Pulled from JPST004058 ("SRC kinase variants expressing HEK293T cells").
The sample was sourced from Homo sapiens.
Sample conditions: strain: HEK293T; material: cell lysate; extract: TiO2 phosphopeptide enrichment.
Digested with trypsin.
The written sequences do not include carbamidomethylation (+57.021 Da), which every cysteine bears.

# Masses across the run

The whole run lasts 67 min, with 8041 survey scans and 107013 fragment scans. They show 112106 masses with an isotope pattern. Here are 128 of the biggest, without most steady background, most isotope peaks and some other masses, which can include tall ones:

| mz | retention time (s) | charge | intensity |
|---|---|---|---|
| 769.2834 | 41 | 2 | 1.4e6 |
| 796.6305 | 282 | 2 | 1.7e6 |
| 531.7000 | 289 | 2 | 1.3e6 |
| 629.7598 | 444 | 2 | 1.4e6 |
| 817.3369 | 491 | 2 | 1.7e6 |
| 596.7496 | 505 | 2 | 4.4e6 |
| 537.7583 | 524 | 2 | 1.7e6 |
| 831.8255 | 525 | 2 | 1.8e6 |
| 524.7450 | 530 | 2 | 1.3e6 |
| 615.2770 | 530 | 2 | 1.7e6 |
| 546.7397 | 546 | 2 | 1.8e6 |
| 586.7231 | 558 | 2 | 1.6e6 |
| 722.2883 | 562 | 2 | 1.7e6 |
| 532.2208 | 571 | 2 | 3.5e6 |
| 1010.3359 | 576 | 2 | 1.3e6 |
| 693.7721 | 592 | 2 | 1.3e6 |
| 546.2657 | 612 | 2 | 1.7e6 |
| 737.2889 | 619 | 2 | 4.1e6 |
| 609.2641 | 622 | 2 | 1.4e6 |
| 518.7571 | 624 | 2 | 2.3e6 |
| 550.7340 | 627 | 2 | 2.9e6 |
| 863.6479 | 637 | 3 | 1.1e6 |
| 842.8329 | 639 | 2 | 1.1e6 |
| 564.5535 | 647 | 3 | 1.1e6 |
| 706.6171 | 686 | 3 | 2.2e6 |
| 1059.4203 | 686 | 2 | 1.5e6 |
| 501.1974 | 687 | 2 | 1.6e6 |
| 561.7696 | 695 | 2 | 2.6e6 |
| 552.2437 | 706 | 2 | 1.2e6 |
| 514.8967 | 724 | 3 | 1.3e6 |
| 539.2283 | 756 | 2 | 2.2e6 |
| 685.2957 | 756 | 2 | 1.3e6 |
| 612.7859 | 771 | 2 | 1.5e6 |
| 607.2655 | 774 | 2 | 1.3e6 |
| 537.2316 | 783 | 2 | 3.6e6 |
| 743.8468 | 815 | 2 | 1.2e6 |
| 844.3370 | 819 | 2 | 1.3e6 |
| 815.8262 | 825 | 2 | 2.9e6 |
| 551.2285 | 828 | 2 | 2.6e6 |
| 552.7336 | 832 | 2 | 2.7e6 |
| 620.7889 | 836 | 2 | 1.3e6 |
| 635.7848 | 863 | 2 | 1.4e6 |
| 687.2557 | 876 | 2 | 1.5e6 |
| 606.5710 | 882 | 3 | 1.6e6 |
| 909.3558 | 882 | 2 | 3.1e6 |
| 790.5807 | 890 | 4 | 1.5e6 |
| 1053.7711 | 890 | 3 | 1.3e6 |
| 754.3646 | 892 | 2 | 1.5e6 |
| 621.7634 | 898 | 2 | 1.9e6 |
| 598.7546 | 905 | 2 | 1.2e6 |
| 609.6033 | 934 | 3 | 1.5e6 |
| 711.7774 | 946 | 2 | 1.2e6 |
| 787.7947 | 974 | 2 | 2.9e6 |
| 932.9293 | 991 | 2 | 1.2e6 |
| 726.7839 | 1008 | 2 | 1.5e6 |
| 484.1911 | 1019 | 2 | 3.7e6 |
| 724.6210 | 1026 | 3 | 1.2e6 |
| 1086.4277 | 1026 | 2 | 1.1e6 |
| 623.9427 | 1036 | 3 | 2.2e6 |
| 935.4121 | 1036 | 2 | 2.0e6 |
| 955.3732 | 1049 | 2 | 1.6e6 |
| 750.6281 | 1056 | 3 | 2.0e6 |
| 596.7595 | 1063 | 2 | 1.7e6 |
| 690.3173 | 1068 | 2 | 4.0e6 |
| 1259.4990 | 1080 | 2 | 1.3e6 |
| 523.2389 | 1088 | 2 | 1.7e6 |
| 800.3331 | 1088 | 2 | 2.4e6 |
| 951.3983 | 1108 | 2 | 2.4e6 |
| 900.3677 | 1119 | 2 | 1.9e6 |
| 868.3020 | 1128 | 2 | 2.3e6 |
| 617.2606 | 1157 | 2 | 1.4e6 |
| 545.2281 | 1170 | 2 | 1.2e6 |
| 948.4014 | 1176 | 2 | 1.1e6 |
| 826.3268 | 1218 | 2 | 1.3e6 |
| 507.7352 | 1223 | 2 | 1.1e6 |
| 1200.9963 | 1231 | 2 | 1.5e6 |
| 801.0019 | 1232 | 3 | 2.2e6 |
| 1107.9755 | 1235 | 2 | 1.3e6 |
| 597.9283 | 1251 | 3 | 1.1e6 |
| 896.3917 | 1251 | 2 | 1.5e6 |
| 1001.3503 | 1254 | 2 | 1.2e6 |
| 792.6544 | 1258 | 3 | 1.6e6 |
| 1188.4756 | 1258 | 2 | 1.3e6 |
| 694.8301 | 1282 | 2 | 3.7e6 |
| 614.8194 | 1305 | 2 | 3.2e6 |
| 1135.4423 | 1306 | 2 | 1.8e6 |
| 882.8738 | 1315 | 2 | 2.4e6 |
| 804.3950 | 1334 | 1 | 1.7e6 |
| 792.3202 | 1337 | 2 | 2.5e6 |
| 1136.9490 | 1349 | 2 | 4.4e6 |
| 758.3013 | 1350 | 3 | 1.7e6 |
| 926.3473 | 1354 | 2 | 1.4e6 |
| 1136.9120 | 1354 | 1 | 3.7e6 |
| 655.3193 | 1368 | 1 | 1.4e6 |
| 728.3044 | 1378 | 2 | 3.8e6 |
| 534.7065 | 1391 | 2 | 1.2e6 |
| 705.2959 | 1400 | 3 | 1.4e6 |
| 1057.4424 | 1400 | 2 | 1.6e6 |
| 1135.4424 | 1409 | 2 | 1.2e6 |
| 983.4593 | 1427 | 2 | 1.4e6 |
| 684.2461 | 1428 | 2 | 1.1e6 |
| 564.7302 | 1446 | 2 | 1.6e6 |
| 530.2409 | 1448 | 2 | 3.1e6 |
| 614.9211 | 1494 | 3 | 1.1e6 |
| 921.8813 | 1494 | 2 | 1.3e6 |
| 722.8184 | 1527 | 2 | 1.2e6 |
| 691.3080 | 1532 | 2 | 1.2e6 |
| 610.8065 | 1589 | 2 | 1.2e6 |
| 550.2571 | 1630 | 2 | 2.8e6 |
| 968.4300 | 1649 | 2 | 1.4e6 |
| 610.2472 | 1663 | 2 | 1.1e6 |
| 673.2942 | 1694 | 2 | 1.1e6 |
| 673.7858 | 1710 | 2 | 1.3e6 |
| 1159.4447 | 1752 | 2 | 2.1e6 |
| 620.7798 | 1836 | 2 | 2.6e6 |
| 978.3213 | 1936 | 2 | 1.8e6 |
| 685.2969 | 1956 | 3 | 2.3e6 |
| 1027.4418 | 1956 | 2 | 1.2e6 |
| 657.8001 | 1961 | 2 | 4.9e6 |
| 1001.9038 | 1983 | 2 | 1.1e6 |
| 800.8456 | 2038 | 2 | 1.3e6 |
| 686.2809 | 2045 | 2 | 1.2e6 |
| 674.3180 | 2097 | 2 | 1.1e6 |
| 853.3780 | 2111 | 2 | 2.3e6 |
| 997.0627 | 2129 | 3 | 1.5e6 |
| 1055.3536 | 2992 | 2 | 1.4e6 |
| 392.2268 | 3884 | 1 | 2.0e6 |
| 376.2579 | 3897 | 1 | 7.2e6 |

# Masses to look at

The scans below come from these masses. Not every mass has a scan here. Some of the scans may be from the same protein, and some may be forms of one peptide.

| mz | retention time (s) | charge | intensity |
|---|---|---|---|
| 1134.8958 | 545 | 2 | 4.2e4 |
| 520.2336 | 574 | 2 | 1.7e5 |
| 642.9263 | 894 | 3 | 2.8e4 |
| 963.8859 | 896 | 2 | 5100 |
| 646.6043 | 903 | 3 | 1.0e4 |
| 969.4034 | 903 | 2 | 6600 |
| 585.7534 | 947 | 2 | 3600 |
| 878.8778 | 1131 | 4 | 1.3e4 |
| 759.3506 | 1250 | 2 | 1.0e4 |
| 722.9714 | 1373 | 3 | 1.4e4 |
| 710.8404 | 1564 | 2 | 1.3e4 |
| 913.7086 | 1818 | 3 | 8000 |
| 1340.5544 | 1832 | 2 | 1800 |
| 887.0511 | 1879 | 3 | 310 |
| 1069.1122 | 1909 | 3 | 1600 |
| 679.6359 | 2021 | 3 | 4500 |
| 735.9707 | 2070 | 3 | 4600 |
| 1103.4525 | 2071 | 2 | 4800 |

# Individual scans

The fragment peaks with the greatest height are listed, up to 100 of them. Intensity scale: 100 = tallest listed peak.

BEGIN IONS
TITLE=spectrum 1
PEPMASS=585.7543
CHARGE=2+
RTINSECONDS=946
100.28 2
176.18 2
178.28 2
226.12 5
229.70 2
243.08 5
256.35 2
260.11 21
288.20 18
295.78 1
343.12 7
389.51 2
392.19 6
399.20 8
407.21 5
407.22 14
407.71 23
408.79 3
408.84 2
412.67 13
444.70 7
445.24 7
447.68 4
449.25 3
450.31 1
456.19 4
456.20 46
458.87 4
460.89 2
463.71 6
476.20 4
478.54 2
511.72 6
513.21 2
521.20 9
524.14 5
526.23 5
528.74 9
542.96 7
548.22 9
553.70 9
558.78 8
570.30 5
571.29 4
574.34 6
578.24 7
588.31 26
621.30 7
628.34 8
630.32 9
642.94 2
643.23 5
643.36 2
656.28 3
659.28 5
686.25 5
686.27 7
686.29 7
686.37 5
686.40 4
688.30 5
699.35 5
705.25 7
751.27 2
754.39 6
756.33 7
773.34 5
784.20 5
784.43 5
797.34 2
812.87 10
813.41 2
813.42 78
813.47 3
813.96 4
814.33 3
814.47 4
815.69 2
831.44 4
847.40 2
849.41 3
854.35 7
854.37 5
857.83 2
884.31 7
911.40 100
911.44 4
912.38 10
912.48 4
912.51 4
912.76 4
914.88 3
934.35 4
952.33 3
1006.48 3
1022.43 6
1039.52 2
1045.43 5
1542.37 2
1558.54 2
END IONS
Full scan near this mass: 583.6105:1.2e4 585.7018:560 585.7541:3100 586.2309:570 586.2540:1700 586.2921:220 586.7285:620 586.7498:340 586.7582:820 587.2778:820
Proposed peptide: MQPQS[Phospho]SGSLR (toss-up); or MQPQSSGS[Phospho]LR (long shot); or MQPQSS[Phospho]GSLR (long shot)
Localization is not certain.
Peak assignments under the best match: y2 288.20; y6 686.29; y7 814.33; y8 911.40; y8^2+ 456.20; b2 260.11; y6-98 588.31; y8-98 813.42; y8-98^2+ 407.22; y8-17^2+ 447.68; y9-17 1022.43; y9-17^2+ 511.72; b2-17 243.08

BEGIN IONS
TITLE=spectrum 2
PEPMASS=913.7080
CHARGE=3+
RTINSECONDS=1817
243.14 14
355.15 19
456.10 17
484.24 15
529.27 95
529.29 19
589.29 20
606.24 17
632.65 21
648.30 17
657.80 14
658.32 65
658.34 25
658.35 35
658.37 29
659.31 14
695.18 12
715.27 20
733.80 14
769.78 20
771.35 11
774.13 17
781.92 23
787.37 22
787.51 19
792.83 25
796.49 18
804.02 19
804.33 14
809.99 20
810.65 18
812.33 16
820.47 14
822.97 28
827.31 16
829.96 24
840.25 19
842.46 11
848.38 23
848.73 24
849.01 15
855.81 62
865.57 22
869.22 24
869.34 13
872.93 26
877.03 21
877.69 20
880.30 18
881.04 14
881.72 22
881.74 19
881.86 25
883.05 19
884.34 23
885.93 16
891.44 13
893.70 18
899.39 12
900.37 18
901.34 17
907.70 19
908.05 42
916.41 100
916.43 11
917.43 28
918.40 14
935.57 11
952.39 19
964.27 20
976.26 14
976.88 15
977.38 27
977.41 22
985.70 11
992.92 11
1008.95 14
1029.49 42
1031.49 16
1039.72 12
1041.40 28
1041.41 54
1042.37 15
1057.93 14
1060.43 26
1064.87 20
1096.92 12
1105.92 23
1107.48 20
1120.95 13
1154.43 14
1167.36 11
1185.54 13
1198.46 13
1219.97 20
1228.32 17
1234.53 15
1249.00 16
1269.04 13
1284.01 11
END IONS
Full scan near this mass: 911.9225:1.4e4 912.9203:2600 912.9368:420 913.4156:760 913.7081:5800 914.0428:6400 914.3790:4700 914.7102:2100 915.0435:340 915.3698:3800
Proposed peptide: LESTARPSES[Phospho]S[Phospho]EEFLEEEPEQR (long shot); or LESTARPS[Phospho]ES[Phospho]SEEFLEEEPEQR (long shot); or LESTARPS[Phospho]ESS[Phospho]EEFLEEEPEQR (long shot)
Localization is not certain.
Peak assignments under the best match: y4 529.27; y5 658.32; y6 787.37; y7 916.41; y8 1029.49; y20^2+ 1249.00; b2 243.14; b6 658.35; b14^2+ 855.81; b16^2+ 976.88; b17^2+ 1041.40; b18^2+ 1105.92; b19^2+ 1154.43; y14-98^2+ 900.37; b5-18 484.24; b18-18^2+ 1096.92; p-98^3+ 881.04; p-18^3+ 907.70; p-17^3+ 908.05; b16^2+ iso1 977.38

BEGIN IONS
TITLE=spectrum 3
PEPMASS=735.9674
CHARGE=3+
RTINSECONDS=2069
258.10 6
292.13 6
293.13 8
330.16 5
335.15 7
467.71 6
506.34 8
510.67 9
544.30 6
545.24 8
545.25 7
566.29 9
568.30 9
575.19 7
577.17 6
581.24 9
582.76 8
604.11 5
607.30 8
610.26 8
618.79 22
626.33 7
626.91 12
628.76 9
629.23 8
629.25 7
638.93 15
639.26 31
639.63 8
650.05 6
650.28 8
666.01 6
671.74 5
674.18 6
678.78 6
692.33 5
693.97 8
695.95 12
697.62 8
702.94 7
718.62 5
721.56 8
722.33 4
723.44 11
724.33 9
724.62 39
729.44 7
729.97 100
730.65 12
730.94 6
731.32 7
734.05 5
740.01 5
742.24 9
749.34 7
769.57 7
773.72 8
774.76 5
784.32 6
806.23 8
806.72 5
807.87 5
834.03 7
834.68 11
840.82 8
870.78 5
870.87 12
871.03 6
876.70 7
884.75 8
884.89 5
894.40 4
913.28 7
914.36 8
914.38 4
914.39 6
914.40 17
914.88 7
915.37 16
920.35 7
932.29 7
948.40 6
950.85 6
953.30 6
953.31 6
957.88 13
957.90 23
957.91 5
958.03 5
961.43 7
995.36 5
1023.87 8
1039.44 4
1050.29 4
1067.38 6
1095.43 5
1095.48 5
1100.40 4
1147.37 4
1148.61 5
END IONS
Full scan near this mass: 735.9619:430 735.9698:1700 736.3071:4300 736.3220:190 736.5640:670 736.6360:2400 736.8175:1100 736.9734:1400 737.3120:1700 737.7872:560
Proposed peptide: QYSSY[Phospho]NFFRPDNEEAMK (near certain)
Peak assignments: y9^2+ 545.25; y10^2+ 618.79; y11^2+ 692.33; y12^2+ 749.34; y13^2+ 870.87; y14^2+ 914.38; y15^2+ 957.90; y15^3+ 638.93; y16^2+ 1039.44; b2 292.13; b6-17 806.23; b7-17 953.31; b8-17 1100.40; b9-17^2+ 628.76; b14-18^2+ 920.35; p-18^3+ 729.97; y15^3+ iso1 639.26; y14^2+ iso1 914.88

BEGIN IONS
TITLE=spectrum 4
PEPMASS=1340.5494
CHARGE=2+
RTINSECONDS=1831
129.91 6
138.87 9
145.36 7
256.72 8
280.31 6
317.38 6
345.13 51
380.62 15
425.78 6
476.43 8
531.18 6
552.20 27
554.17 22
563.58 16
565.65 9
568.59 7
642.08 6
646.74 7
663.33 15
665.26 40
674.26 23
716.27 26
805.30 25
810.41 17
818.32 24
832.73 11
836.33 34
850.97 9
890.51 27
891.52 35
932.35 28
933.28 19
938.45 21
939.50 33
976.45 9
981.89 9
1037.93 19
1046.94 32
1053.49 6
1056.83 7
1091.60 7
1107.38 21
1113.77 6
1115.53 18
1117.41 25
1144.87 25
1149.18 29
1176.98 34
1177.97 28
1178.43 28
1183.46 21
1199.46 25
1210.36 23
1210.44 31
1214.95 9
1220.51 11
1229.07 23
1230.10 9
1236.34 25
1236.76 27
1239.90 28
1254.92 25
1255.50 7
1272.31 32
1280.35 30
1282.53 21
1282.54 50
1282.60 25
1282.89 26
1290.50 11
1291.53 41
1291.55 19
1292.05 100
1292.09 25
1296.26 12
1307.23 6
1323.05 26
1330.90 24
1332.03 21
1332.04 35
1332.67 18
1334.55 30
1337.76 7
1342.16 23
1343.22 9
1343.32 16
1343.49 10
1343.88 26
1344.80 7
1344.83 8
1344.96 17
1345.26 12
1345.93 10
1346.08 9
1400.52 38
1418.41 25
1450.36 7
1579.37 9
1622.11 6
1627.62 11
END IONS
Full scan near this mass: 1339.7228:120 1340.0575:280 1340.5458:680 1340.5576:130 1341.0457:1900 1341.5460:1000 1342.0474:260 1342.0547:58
Proposed peptide: NQSEEQSEASS[Phospho]EQLDQFTQSAEK (toss-up); or NQSEEQSEAS[Phospho]SEQLDQFTQSAEK (long shot); or NQSEEQS[Phospho]EASSEQLDQFTQSAEK (long shot)
Localization is not certain.
Peak assignments under the best match: y6 663.33; y7 810.41; y8 938.45; y9 1053.49; y18^2+ 1046.94; b8 932.35; b14 1627.62; y18-18^2+ 1037.93; p-98^2+ 1291.55; p-17^2+ 1332.04

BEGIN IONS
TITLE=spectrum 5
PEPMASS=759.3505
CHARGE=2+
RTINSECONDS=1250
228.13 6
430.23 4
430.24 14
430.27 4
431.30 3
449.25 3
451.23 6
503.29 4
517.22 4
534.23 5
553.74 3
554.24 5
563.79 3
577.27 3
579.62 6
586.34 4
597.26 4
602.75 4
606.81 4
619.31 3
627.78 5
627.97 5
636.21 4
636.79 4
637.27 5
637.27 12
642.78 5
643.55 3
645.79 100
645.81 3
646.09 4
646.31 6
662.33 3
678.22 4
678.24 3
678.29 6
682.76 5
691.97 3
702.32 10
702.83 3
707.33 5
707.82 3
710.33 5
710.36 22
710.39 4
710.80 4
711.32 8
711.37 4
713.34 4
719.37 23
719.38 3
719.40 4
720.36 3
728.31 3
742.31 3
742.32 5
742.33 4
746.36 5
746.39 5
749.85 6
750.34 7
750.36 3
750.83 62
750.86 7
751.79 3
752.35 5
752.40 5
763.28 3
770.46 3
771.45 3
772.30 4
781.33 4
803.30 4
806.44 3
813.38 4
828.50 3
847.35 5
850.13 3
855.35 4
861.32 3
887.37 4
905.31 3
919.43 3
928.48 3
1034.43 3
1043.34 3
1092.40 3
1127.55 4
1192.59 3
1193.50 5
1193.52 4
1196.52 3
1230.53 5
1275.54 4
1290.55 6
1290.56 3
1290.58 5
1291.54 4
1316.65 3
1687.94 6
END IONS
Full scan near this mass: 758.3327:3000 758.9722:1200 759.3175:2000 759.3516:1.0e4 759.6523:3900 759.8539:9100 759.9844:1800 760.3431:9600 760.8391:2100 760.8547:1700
Proposed peptide: NLPSGY[Phospho]GYRPASR (toss-up); or NLPSGYGY[Phospho]RPASR (long shot)
Localization is not certain.
Peak assignments under the best match: y4 430.24; y5 586.34; y9^2+ 553.74; y10 1193.50; y10^2+ 597.26; y11 1290.56; y11^2+ 645.79; y12^2+ 702.32; b2 228.13; y11-18^2+ 636.79; y11-17^2+ 637.27; b5-18 451.23; p-98^2+ 710.36; p-18^2+ 750.34; p-17^2+ 750.83

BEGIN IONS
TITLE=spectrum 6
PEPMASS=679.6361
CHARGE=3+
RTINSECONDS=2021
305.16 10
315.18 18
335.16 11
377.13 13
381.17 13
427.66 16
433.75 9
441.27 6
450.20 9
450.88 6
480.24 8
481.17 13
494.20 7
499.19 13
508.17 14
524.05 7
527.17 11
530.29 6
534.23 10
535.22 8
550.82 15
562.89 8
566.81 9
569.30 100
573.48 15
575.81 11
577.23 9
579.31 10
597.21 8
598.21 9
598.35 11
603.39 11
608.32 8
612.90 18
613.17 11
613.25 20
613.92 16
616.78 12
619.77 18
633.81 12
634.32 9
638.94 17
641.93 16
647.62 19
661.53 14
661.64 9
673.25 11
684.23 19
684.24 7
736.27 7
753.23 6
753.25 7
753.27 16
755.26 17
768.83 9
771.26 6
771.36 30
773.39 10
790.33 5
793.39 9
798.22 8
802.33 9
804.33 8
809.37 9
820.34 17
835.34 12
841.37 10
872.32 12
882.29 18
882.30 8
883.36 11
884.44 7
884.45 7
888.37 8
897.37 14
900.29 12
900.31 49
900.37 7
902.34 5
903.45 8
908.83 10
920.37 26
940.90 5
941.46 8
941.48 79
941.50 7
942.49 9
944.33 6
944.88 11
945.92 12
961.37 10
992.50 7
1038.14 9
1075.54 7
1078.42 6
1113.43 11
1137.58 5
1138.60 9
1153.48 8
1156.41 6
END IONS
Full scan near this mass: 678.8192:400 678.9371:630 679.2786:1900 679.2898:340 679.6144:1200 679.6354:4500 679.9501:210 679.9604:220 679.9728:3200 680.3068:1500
Proposed peptide: RSDS[Phospho]ASSEPVGIYQGFEK (toss-up); or RS[Phospho]DSASSEPVGIYQGFEK (long shot); or RSDSAS[Phospho]SEPVGIYQGFEK (long shot)
Localization is not certain.
Peak assignments under the best match: y4 480.24; y6 771.36; y7 884.45; y8 941.48; y10 1137.58; y10^2+ 569.30; y11^2+ 633.81; y16^2+ 897.37; y17^2+ 940.90; b5 597.21; b6 684.23; b7 771.26; b8 900.31; b9^2+ 499.19; b11^2+ 577.23; b17^2+ 945.92; y16-18^2+ 888.37; b7-18 753.25; b7-18^2+ 377.13; b8-98 802.33; b8-18 882.30; b9-98^2+ 450.20; b10-18 1078.42; a8 872.32; internal-PVGIY 530.29

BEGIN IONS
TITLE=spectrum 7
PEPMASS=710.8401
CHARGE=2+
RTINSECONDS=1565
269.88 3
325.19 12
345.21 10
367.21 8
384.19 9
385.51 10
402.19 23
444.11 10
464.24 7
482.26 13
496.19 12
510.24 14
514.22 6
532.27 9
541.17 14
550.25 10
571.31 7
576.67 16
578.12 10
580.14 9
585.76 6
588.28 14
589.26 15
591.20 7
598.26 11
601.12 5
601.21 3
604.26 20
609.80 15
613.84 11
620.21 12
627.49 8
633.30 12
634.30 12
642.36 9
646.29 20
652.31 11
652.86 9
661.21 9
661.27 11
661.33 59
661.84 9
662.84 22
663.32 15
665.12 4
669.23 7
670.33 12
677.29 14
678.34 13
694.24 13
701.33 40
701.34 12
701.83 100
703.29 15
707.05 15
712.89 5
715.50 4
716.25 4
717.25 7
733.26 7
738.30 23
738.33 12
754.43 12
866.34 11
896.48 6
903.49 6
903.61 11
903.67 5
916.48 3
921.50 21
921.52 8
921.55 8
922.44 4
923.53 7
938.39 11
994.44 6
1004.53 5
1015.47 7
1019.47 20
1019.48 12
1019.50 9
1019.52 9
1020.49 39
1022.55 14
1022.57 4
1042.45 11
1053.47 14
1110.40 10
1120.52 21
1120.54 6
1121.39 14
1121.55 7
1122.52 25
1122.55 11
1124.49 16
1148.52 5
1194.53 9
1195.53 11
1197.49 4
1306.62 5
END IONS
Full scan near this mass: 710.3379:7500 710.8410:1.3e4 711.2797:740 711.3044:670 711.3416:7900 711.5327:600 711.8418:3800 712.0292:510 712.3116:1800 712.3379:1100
Proposed peptide: NSVTPLAS[Phospho]PEPTK (near certain)
Peak assignments: y3 345.21; y5 571.31; y6 738.30; y8 922.44; y9 1019.48; y9^2+ 510.24; y10 1120.52; y12 1306.62; b4 402.19; y9-98 921.50; y10-98 1022.55; b4-18 384.19; p-98^2+ 661.84; p-18^2+ 701.83

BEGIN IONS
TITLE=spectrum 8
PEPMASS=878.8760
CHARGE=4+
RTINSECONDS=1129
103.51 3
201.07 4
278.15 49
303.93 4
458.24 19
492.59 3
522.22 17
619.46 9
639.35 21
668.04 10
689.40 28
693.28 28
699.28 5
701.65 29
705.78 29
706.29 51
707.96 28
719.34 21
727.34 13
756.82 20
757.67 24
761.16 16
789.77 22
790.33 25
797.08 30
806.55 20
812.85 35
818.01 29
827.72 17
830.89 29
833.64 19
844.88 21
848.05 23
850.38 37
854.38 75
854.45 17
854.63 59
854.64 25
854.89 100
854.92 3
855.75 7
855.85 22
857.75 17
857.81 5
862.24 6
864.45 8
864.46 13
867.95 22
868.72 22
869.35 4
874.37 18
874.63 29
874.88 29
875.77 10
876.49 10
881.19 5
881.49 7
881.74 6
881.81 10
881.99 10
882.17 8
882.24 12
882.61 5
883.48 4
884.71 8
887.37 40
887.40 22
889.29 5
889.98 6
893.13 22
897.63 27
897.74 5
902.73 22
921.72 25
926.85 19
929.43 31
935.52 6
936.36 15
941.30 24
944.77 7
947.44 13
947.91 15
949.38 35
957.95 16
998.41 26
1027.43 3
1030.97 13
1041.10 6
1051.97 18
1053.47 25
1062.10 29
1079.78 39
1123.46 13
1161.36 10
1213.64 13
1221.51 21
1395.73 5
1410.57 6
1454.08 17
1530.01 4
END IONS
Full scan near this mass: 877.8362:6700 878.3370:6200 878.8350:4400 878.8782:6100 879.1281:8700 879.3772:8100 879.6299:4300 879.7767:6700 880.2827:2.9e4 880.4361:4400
Proposed peptide: LGSAS[Phospho]SSHGSIQESHKASRDPS[Phospho]PIQDGNEDMK (long shot); or LGS[Phospho]ASSSHGSIQESHKASRDPS[Phospho]PIQDGNEDMK (long shot); or LGSASSSHGS[Phospho]IQESHKASRDPS[Phospho]PIQDGNEDMK (long shot)
Localization is not certain.
Peak assignments under the best match: y2 278.15; y4 522.22; y6 693.28; y8 936.36; y12 1410.57; y12^2+ 705.78; y24^3+ 902.73; y28^3+ 1062.10; b20^2+ 1051.97; b20^3+ 701.65; p-98^4+ 854.38; p-18^4+ 874.37; p-17^4+ 874.63; p-98^4+ iso1 854.63; p-98^4+ iso1 854.64

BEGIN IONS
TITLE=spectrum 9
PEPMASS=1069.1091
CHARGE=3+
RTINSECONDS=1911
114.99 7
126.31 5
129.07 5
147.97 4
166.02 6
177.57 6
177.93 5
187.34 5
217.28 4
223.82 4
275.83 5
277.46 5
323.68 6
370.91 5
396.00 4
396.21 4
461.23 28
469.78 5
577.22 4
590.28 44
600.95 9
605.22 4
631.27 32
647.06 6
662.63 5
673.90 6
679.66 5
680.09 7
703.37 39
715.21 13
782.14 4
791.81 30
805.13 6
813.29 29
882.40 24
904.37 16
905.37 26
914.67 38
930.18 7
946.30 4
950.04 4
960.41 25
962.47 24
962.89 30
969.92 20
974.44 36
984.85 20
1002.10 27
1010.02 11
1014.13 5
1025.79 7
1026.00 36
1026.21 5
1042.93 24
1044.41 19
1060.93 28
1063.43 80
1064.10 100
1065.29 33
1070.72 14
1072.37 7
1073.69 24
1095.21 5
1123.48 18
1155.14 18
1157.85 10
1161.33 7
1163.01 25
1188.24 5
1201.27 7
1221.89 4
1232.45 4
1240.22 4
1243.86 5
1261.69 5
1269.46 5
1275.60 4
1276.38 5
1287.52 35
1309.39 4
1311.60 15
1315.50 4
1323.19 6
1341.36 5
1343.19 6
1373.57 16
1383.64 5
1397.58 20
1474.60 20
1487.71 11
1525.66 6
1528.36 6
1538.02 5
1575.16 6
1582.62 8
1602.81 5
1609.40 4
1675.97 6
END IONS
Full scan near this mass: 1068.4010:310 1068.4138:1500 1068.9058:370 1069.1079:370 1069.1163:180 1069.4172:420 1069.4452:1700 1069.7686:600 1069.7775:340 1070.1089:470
Proposed peptide: YCGHLY[Phospho]GLGSGSSYVQNGTGNAYEEEANK (very likely)
Peak assignments: y4 461.23; y5 590.28; y7 882.40; b5 631.27; b8 1044.41; b14 1582.62; b14^2+ 791.81; b16^2+ 905.37; b20-18^2+ 1060.93; p-17^3+ 1063.43

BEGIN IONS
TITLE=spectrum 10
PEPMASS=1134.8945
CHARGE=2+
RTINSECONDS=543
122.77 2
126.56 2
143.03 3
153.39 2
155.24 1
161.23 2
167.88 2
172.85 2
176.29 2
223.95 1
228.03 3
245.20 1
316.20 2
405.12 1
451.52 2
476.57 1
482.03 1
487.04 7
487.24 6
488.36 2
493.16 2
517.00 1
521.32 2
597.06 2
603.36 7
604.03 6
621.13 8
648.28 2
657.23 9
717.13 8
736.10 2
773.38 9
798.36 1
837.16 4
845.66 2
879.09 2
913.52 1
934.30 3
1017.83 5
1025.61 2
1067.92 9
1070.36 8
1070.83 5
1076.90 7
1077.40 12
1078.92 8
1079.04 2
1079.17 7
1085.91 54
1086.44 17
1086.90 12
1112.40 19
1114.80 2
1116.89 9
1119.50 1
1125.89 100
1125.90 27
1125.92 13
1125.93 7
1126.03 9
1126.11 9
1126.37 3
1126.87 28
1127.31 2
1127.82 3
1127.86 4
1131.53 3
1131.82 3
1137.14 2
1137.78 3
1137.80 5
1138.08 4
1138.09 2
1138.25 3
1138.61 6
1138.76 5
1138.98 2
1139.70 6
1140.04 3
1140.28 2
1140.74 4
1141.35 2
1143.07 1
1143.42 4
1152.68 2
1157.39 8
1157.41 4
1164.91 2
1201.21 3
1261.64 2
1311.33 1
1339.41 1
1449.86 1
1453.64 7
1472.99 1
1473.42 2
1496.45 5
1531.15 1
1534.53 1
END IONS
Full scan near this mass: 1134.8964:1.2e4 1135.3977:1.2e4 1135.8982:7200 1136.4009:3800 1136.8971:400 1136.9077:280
Proposed peptide: ENQSEGKGS[Phospho]DSDS[Phospho]EGDNPEK (toss-up); or ENQSEGKGS[Phospho]DS[Phospho]DSEGDNPEK (long shot)
Localization is not certain.
Peak assignments under the best match: y4 487.24; y9 1070.36; y10 1157.39; y13 1496.45; b10 1112.40; p-98^2+ 1085.91; p-18^2+ 1125.89; p-17^2+ 1126.37

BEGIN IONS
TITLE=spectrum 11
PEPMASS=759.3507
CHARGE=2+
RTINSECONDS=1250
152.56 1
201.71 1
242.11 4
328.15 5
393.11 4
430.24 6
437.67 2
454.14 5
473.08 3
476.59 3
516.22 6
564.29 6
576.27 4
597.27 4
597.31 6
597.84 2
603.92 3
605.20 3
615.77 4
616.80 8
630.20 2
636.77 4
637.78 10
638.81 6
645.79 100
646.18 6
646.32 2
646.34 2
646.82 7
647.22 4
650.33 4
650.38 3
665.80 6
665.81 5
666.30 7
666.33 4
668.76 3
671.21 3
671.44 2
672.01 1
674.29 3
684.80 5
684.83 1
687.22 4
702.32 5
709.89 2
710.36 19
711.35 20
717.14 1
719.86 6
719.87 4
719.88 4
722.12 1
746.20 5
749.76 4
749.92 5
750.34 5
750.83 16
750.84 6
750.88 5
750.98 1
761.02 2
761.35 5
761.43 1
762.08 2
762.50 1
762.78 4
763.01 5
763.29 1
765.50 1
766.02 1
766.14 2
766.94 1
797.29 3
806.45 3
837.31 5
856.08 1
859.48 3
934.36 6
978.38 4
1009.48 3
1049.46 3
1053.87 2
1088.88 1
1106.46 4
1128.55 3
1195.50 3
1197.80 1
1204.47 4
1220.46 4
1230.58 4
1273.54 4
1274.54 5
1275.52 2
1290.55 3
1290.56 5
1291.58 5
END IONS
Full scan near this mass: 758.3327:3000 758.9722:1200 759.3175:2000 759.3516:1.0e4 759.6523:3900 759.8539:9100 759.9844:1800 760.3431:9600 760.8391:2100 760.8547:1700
Proposed peptide: NLPSGYGY[Phospho]RPASR (toss-up); or NLPSGY[Phospho]GYRPASR (long shot)
Localization is not certain.
Peak assignments under the best match: y4 430.24; y8 1049.46; y9 1106.46; y11 1290.56; y11^2+ 645.79; y12^2+ 702.32; y8-18^2+ 516.22; y11-17 1273.54; y11-18^2+ 636.77; p-98^2+ 710.36; p-18^2+ 750.34; p-17^2+ 750.83; internal-PSG 242.11; p-18^2+ iso1 750.84; y11-17 iso1 1274.54

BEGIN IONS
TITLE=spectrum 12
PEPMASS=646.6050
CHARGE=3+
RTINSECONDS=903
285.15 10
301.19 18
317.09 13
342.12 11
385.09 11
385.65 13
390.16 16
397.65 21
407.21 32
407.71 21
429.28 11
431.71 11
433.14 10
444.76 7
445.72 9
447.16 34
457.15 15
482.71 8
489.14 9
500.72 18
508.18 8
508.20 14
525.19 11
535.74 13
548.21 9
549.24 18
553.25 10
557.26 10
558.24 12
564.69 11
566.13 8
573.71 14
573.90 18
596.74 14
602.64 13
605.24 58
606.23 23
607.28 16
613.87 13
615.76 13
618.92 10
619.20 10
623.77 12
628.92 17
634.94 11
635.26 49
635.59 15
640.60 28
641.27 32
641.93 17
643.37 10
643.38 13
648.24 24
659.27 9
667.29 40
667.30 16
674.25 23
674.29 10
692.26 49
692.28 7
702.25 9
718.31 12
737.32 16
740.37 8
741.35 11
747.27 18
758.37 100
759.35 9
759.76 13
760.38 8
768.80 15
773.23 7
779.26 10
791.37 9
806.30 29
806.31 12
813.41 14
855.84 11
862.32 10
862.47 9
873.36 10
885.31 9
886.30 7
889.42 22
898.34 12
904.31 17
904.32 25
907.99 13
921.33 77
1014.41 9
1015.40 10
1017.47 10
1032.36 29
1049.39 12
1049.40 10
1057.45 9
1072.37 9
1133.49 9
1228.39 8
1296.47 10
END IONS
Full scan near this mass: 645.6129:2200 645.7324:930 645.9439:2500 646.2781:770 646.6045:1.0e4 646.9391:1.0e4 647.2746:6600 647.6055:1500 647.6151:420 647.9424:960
Proposed peptide: KTGVAGEDMQDNSGTY[Phospho]GK (near certain)
Peak assignments: y3 447.16; y4 548.21; y5 605.24; y6 692.26; y7 806.30; y8 921.33; y9 1049.40; y9^2+ 525.19; y11^2+ 648.24; b8 758.37; b9 889.42; b10 1017.47; b12^2+ 623.77; b13^2+ 667.29; y6-18 674.25; y8-17 904.31; y9-17 1032.36; b8-18 740.37; b8-17 741.35; b10-17^2+ 500.72; b11-17^2+ 558.24; b15-18^2+ 737.32; p-18^3+ 640.60; internal-GEDM 433.14

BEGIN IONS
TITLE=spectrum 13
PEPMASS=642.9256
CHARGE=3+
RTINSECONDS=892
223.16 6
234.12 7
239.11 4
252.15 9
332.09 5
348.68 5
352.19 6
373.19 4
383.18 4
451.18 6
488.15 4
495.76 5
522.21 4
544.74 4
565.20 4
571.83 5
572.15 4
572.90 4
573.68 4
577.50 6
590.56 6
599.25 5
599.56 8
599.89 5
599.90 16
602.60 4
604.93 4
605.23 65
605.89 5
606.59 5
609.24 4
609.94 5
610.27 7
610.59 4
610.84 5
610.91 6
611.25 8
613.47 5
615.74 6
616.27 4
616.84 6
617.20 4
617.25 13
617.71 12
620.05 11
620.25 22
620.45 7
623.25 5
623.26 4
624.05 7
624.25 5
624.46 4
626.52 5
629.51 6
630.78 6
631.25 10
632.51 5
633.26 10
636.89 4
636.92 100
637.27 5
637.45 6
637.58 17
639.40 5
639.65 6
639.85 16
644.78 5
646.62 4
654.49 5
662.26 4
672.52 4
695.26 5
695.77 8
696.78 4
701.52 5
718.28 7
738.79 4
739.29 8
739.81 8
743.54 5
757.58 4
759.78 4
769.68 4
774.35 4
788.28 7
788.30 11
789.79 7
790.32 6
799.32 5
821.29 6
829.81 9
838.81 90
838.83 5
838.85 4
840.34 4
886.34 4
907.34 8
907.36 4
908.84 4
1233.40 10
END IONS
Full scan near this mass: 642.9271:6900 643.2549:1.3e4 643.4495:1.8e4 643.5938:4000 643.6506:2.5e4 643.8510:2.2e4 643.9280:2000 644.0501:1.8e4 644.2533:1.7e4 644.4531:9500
Proposed peptide: IHTGERPY[Phospho]ACPDCDR (near certain)
Peak assignments: y4 565.20; y5 662.26; y9 1233.40; y9^2+ 617.20; y10^2+ 695.26; y11^2+ 759.78; y12^2+ 788.28; y13^2+ 838.81; y14^2+ 907.34; y14^3+ 605.23; b3 352.19; b10^2+ 633.26; b12^2+ 739.29; y13-18^2+ 829.81; b9-17^2+ 544.74; b10-18^2+ 624.25; a2 223.16; p-98^3+ 610.27; p-18^3+ 636.92; internal-PY[Phospho]AC 572.15; y10^2+ iso1 695.77

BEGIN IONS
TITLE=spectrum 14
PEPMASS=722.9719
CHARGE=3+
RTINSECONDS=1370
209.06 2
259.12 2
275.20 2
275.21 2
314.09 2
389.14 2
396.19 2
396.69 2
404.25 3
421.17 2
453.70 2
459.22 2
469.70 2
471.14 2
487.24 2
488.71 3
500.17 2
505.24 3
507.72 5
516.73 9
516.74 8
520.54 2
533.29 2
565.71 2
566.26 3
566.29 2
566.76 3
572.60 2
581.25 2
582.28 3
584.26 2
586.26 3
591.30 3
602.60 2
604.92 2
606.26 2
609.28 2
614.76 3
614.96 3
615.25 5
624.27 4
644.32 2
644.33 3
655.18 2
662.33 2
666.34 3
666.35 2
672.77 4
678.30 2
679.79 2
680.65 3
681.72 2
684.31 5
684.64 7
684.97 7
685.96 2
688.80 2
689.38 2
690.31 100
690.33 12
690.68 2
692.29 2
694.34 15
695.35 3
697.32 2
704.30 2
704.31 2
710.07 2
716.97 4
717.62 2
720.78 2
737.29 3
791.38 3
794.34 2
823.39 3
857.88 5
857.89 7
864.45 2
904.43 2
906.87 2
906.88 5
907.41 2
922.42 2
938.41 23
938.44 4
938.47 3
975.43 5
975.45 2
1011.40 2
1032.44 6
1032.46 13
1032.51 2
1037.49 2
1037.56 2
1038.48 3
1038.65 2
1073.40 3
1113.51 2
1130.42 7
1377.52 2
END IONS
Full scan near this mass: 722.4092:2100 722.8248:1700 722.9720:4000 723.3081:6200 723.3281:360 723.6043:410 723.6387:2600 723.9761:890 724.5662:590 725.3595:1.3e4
Proposed peptide: unidentified

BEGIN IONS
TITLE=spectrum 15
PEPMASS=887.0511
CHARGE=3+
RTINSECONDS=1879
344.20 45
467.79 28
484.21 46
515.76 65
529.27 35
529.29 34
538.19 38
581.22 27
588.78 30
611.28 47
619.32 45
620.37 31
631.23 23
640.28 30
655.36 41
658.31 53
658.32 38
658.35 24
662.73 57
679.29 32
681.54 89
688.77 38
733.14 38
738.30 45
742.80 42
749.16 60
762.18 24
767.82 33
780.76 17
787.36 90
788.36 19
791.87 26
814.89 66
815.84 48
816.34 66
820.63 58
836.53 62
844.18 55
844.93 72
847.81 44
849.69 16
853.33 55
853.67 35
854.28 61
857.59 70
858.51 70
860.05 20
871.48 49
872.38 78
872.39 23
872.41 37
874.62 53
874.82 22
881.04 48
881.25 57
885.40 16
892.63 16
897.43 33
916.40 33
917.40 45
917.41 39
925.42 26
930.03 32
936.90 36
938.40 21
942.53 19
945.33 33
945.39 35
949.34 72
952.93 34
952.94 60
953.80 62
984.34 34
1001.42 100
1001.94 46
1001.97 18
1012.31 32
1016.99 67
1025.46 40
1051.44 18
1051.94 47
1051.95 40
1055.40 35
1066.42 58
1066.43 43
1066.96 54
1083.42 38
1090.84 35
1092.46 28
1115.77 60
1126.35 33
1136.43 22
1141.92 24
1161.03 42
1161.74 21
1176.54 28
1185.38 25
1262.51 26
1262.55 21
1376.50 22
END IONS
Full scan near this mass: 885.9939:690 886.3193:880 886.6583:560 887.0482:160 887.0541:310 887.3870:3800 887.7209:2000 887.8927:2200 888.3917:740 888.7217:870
Proposed peptide: LESTARPS[Phospho]ESSEEFLEEEPEQR (toss-up); or LES[Phospho]TARPSESSEEFLEEEPEQR (long shot); or LESTARPSES[Phospho]SEEFLEEEPEQR (long shot); or LESTARPSESS[Phospho]EEFLEEEPEQR (long shot)
Localization is not certain.
Peak assignments under the best match: y4 529.27; y5 658.32; y6 787.36; y7 916.40; y9^2+ 588.78; b6 658.35; b9 1051.44; b14^2+ 815.84; b15^2+ 872.38; b16^2+ 936.90; b17^2+ 1001.42; p-18^3+ 881.04; b14^2+ iso1 816.34

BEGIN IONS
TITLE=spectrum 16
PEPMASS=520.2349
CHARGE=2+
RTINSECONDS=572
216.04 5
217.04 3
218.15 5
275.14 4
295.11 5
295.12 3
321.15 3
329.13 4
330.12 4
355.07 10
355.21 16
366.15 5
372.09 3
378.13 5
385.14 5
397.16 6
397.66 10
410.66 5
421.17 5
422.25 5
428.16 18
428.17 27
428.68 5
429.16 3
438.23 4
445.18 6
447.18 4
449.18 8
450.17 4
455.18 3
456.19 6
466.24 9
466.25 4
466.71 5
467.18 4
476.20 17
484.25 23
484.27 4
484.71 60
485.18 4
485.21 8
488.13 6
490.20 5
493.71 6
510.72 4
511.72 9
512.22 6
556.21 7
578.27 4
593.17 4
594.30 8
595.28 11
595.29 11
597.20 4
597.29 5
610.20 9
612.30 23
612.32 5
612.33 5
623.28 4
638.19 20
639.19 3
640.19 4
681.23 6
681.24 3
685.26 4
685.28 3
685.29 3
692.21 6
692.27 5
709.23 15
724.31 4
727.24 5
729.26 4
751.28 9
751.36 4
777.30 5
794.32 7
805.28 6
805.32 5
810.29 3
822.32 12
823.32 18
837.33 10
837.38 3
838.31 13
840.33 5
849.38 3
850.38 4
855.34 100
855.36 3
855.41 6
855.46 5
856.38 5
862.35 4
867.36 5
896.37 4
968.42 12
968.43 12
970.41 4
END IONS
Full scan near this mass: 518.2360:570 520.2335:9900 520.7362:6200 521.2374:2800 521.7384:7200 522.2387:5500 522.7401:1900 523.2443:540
Proposed peptide: ALY[Phospho]QEHAK (near certain)
Peak assignments: y2 218.15; y3 355.21; y4 484.25; y5 612.30; y6 855.34; y6^2+ 428.17; y7 968.43; y7^2+ 484.71; b3 428.16; b4 556.21; b5 685.26; b6 822.32; b7^2+ 447.18; y4-18 466.24; y5-18 594.30; y5-17 595.28; y6-18 837.33; y6-17 838.31; y7-17^2+ 476.20; b6-17 805.28; a6 794.32; p-17^2+ 511.72; internal-LY[Phospho]Q 485.18; internal-Y[Phospho]QEH 638.19

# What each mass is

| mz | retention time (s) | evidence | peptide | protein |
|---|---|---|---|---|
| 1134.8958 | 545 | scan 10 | ENQSEGKGS[Phospho]DSDS[Phospho]EGDNPEK (only a guess) | VPS4A, if the peptide is right |
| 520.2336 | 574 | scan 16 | ALY[Phospho]QEHAK | PAXBP1 |
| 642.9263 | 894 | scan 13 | IHTGERPY[Phospho]ACPDCDR | REPIN1 |
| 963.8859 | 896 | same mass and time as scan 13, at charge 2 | IHTGERPY[Phospho]ACPDCDR | REPIN1 |
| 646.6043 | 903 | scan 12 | KTGVAGEDMQDNSGTY[Phospho]GK | PRKCD |
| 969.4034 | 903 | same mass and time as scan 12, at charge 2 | KTGVAGEDMQDNSGTY[Phospho]GK | PRKCD |
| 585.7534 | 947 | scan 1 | MQPQS[Phospho]SGSLR (site uncertain) | BLTP1 |
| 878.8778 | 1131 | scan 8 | LGSAS[Phospho]SSHGSIQESHKASRDPS[Phospho]PIQDGNEDMK (only a guess) | CAMK4, if the peptide is right |
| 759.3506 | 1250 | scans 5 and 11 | NLPSGY[Phospho]GYRPASR (site uncertain) | PPIP5K2 |
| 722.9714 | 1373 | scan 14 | unknown | - |
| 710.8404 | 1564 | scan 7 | NSVTPLAS[Phospho]PEPTK | PFKFB3 |
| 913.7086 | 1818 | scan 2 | LESTARPSES[Phospho]S[Phospho]EEFLEEEPEQR (only a guess) | FAM169A, if the peptide is right |
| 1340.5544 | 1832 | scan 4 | NQSEEQSEASS[Phospho]EQLDQFTQSAEK (site uncertain) | FAM169A |
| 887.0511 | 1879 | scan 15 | LESTARPS[Phospho]ESSEEFLEEEPEQR (site uncertain) | FAM169A |
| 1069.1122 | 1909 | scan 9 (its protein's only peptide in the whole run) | YCGHLY[Phospho]GLGSGSSYVQNGTGNAYEEEANK | CNOT7 (rests on one peptide) |
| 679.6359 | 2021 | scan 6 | RSDS[Phospho]ASSEPVGIYQGFEK (site uncertain) | PRKCD |
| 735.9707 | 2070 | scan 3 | QYSSY[Phospho]NFFRPDNEEAMK | PFKFB3 |
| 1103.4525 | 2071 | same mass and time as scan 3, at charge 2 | QYSSY[Phospho]NFFRPDNEEAMK | PFKFB3 |

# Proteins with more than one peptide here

- Scans 3 and 7: 2 peptides of 6-phosphofructo-2-kinase/fructose-2,6-bisphosphatase 3 (PFKFB3, Q16875). These scans cover residues 81-97 and 460-472 of its 520 residues.
- Scans 4 and 15: 2 peptides of Soluble lamin-associated protein of 75 kDa (FAM169A, Q9Y6X4). These scans cover residues 369-390 and 609-631 of its 670 residues. Scan 2 may belong here too.
- Scans 6 and 12: 2 peptides of Protein kinase C delta type (PRKCD, Q05655). These scans cover residues 301-336 of its 676 residues.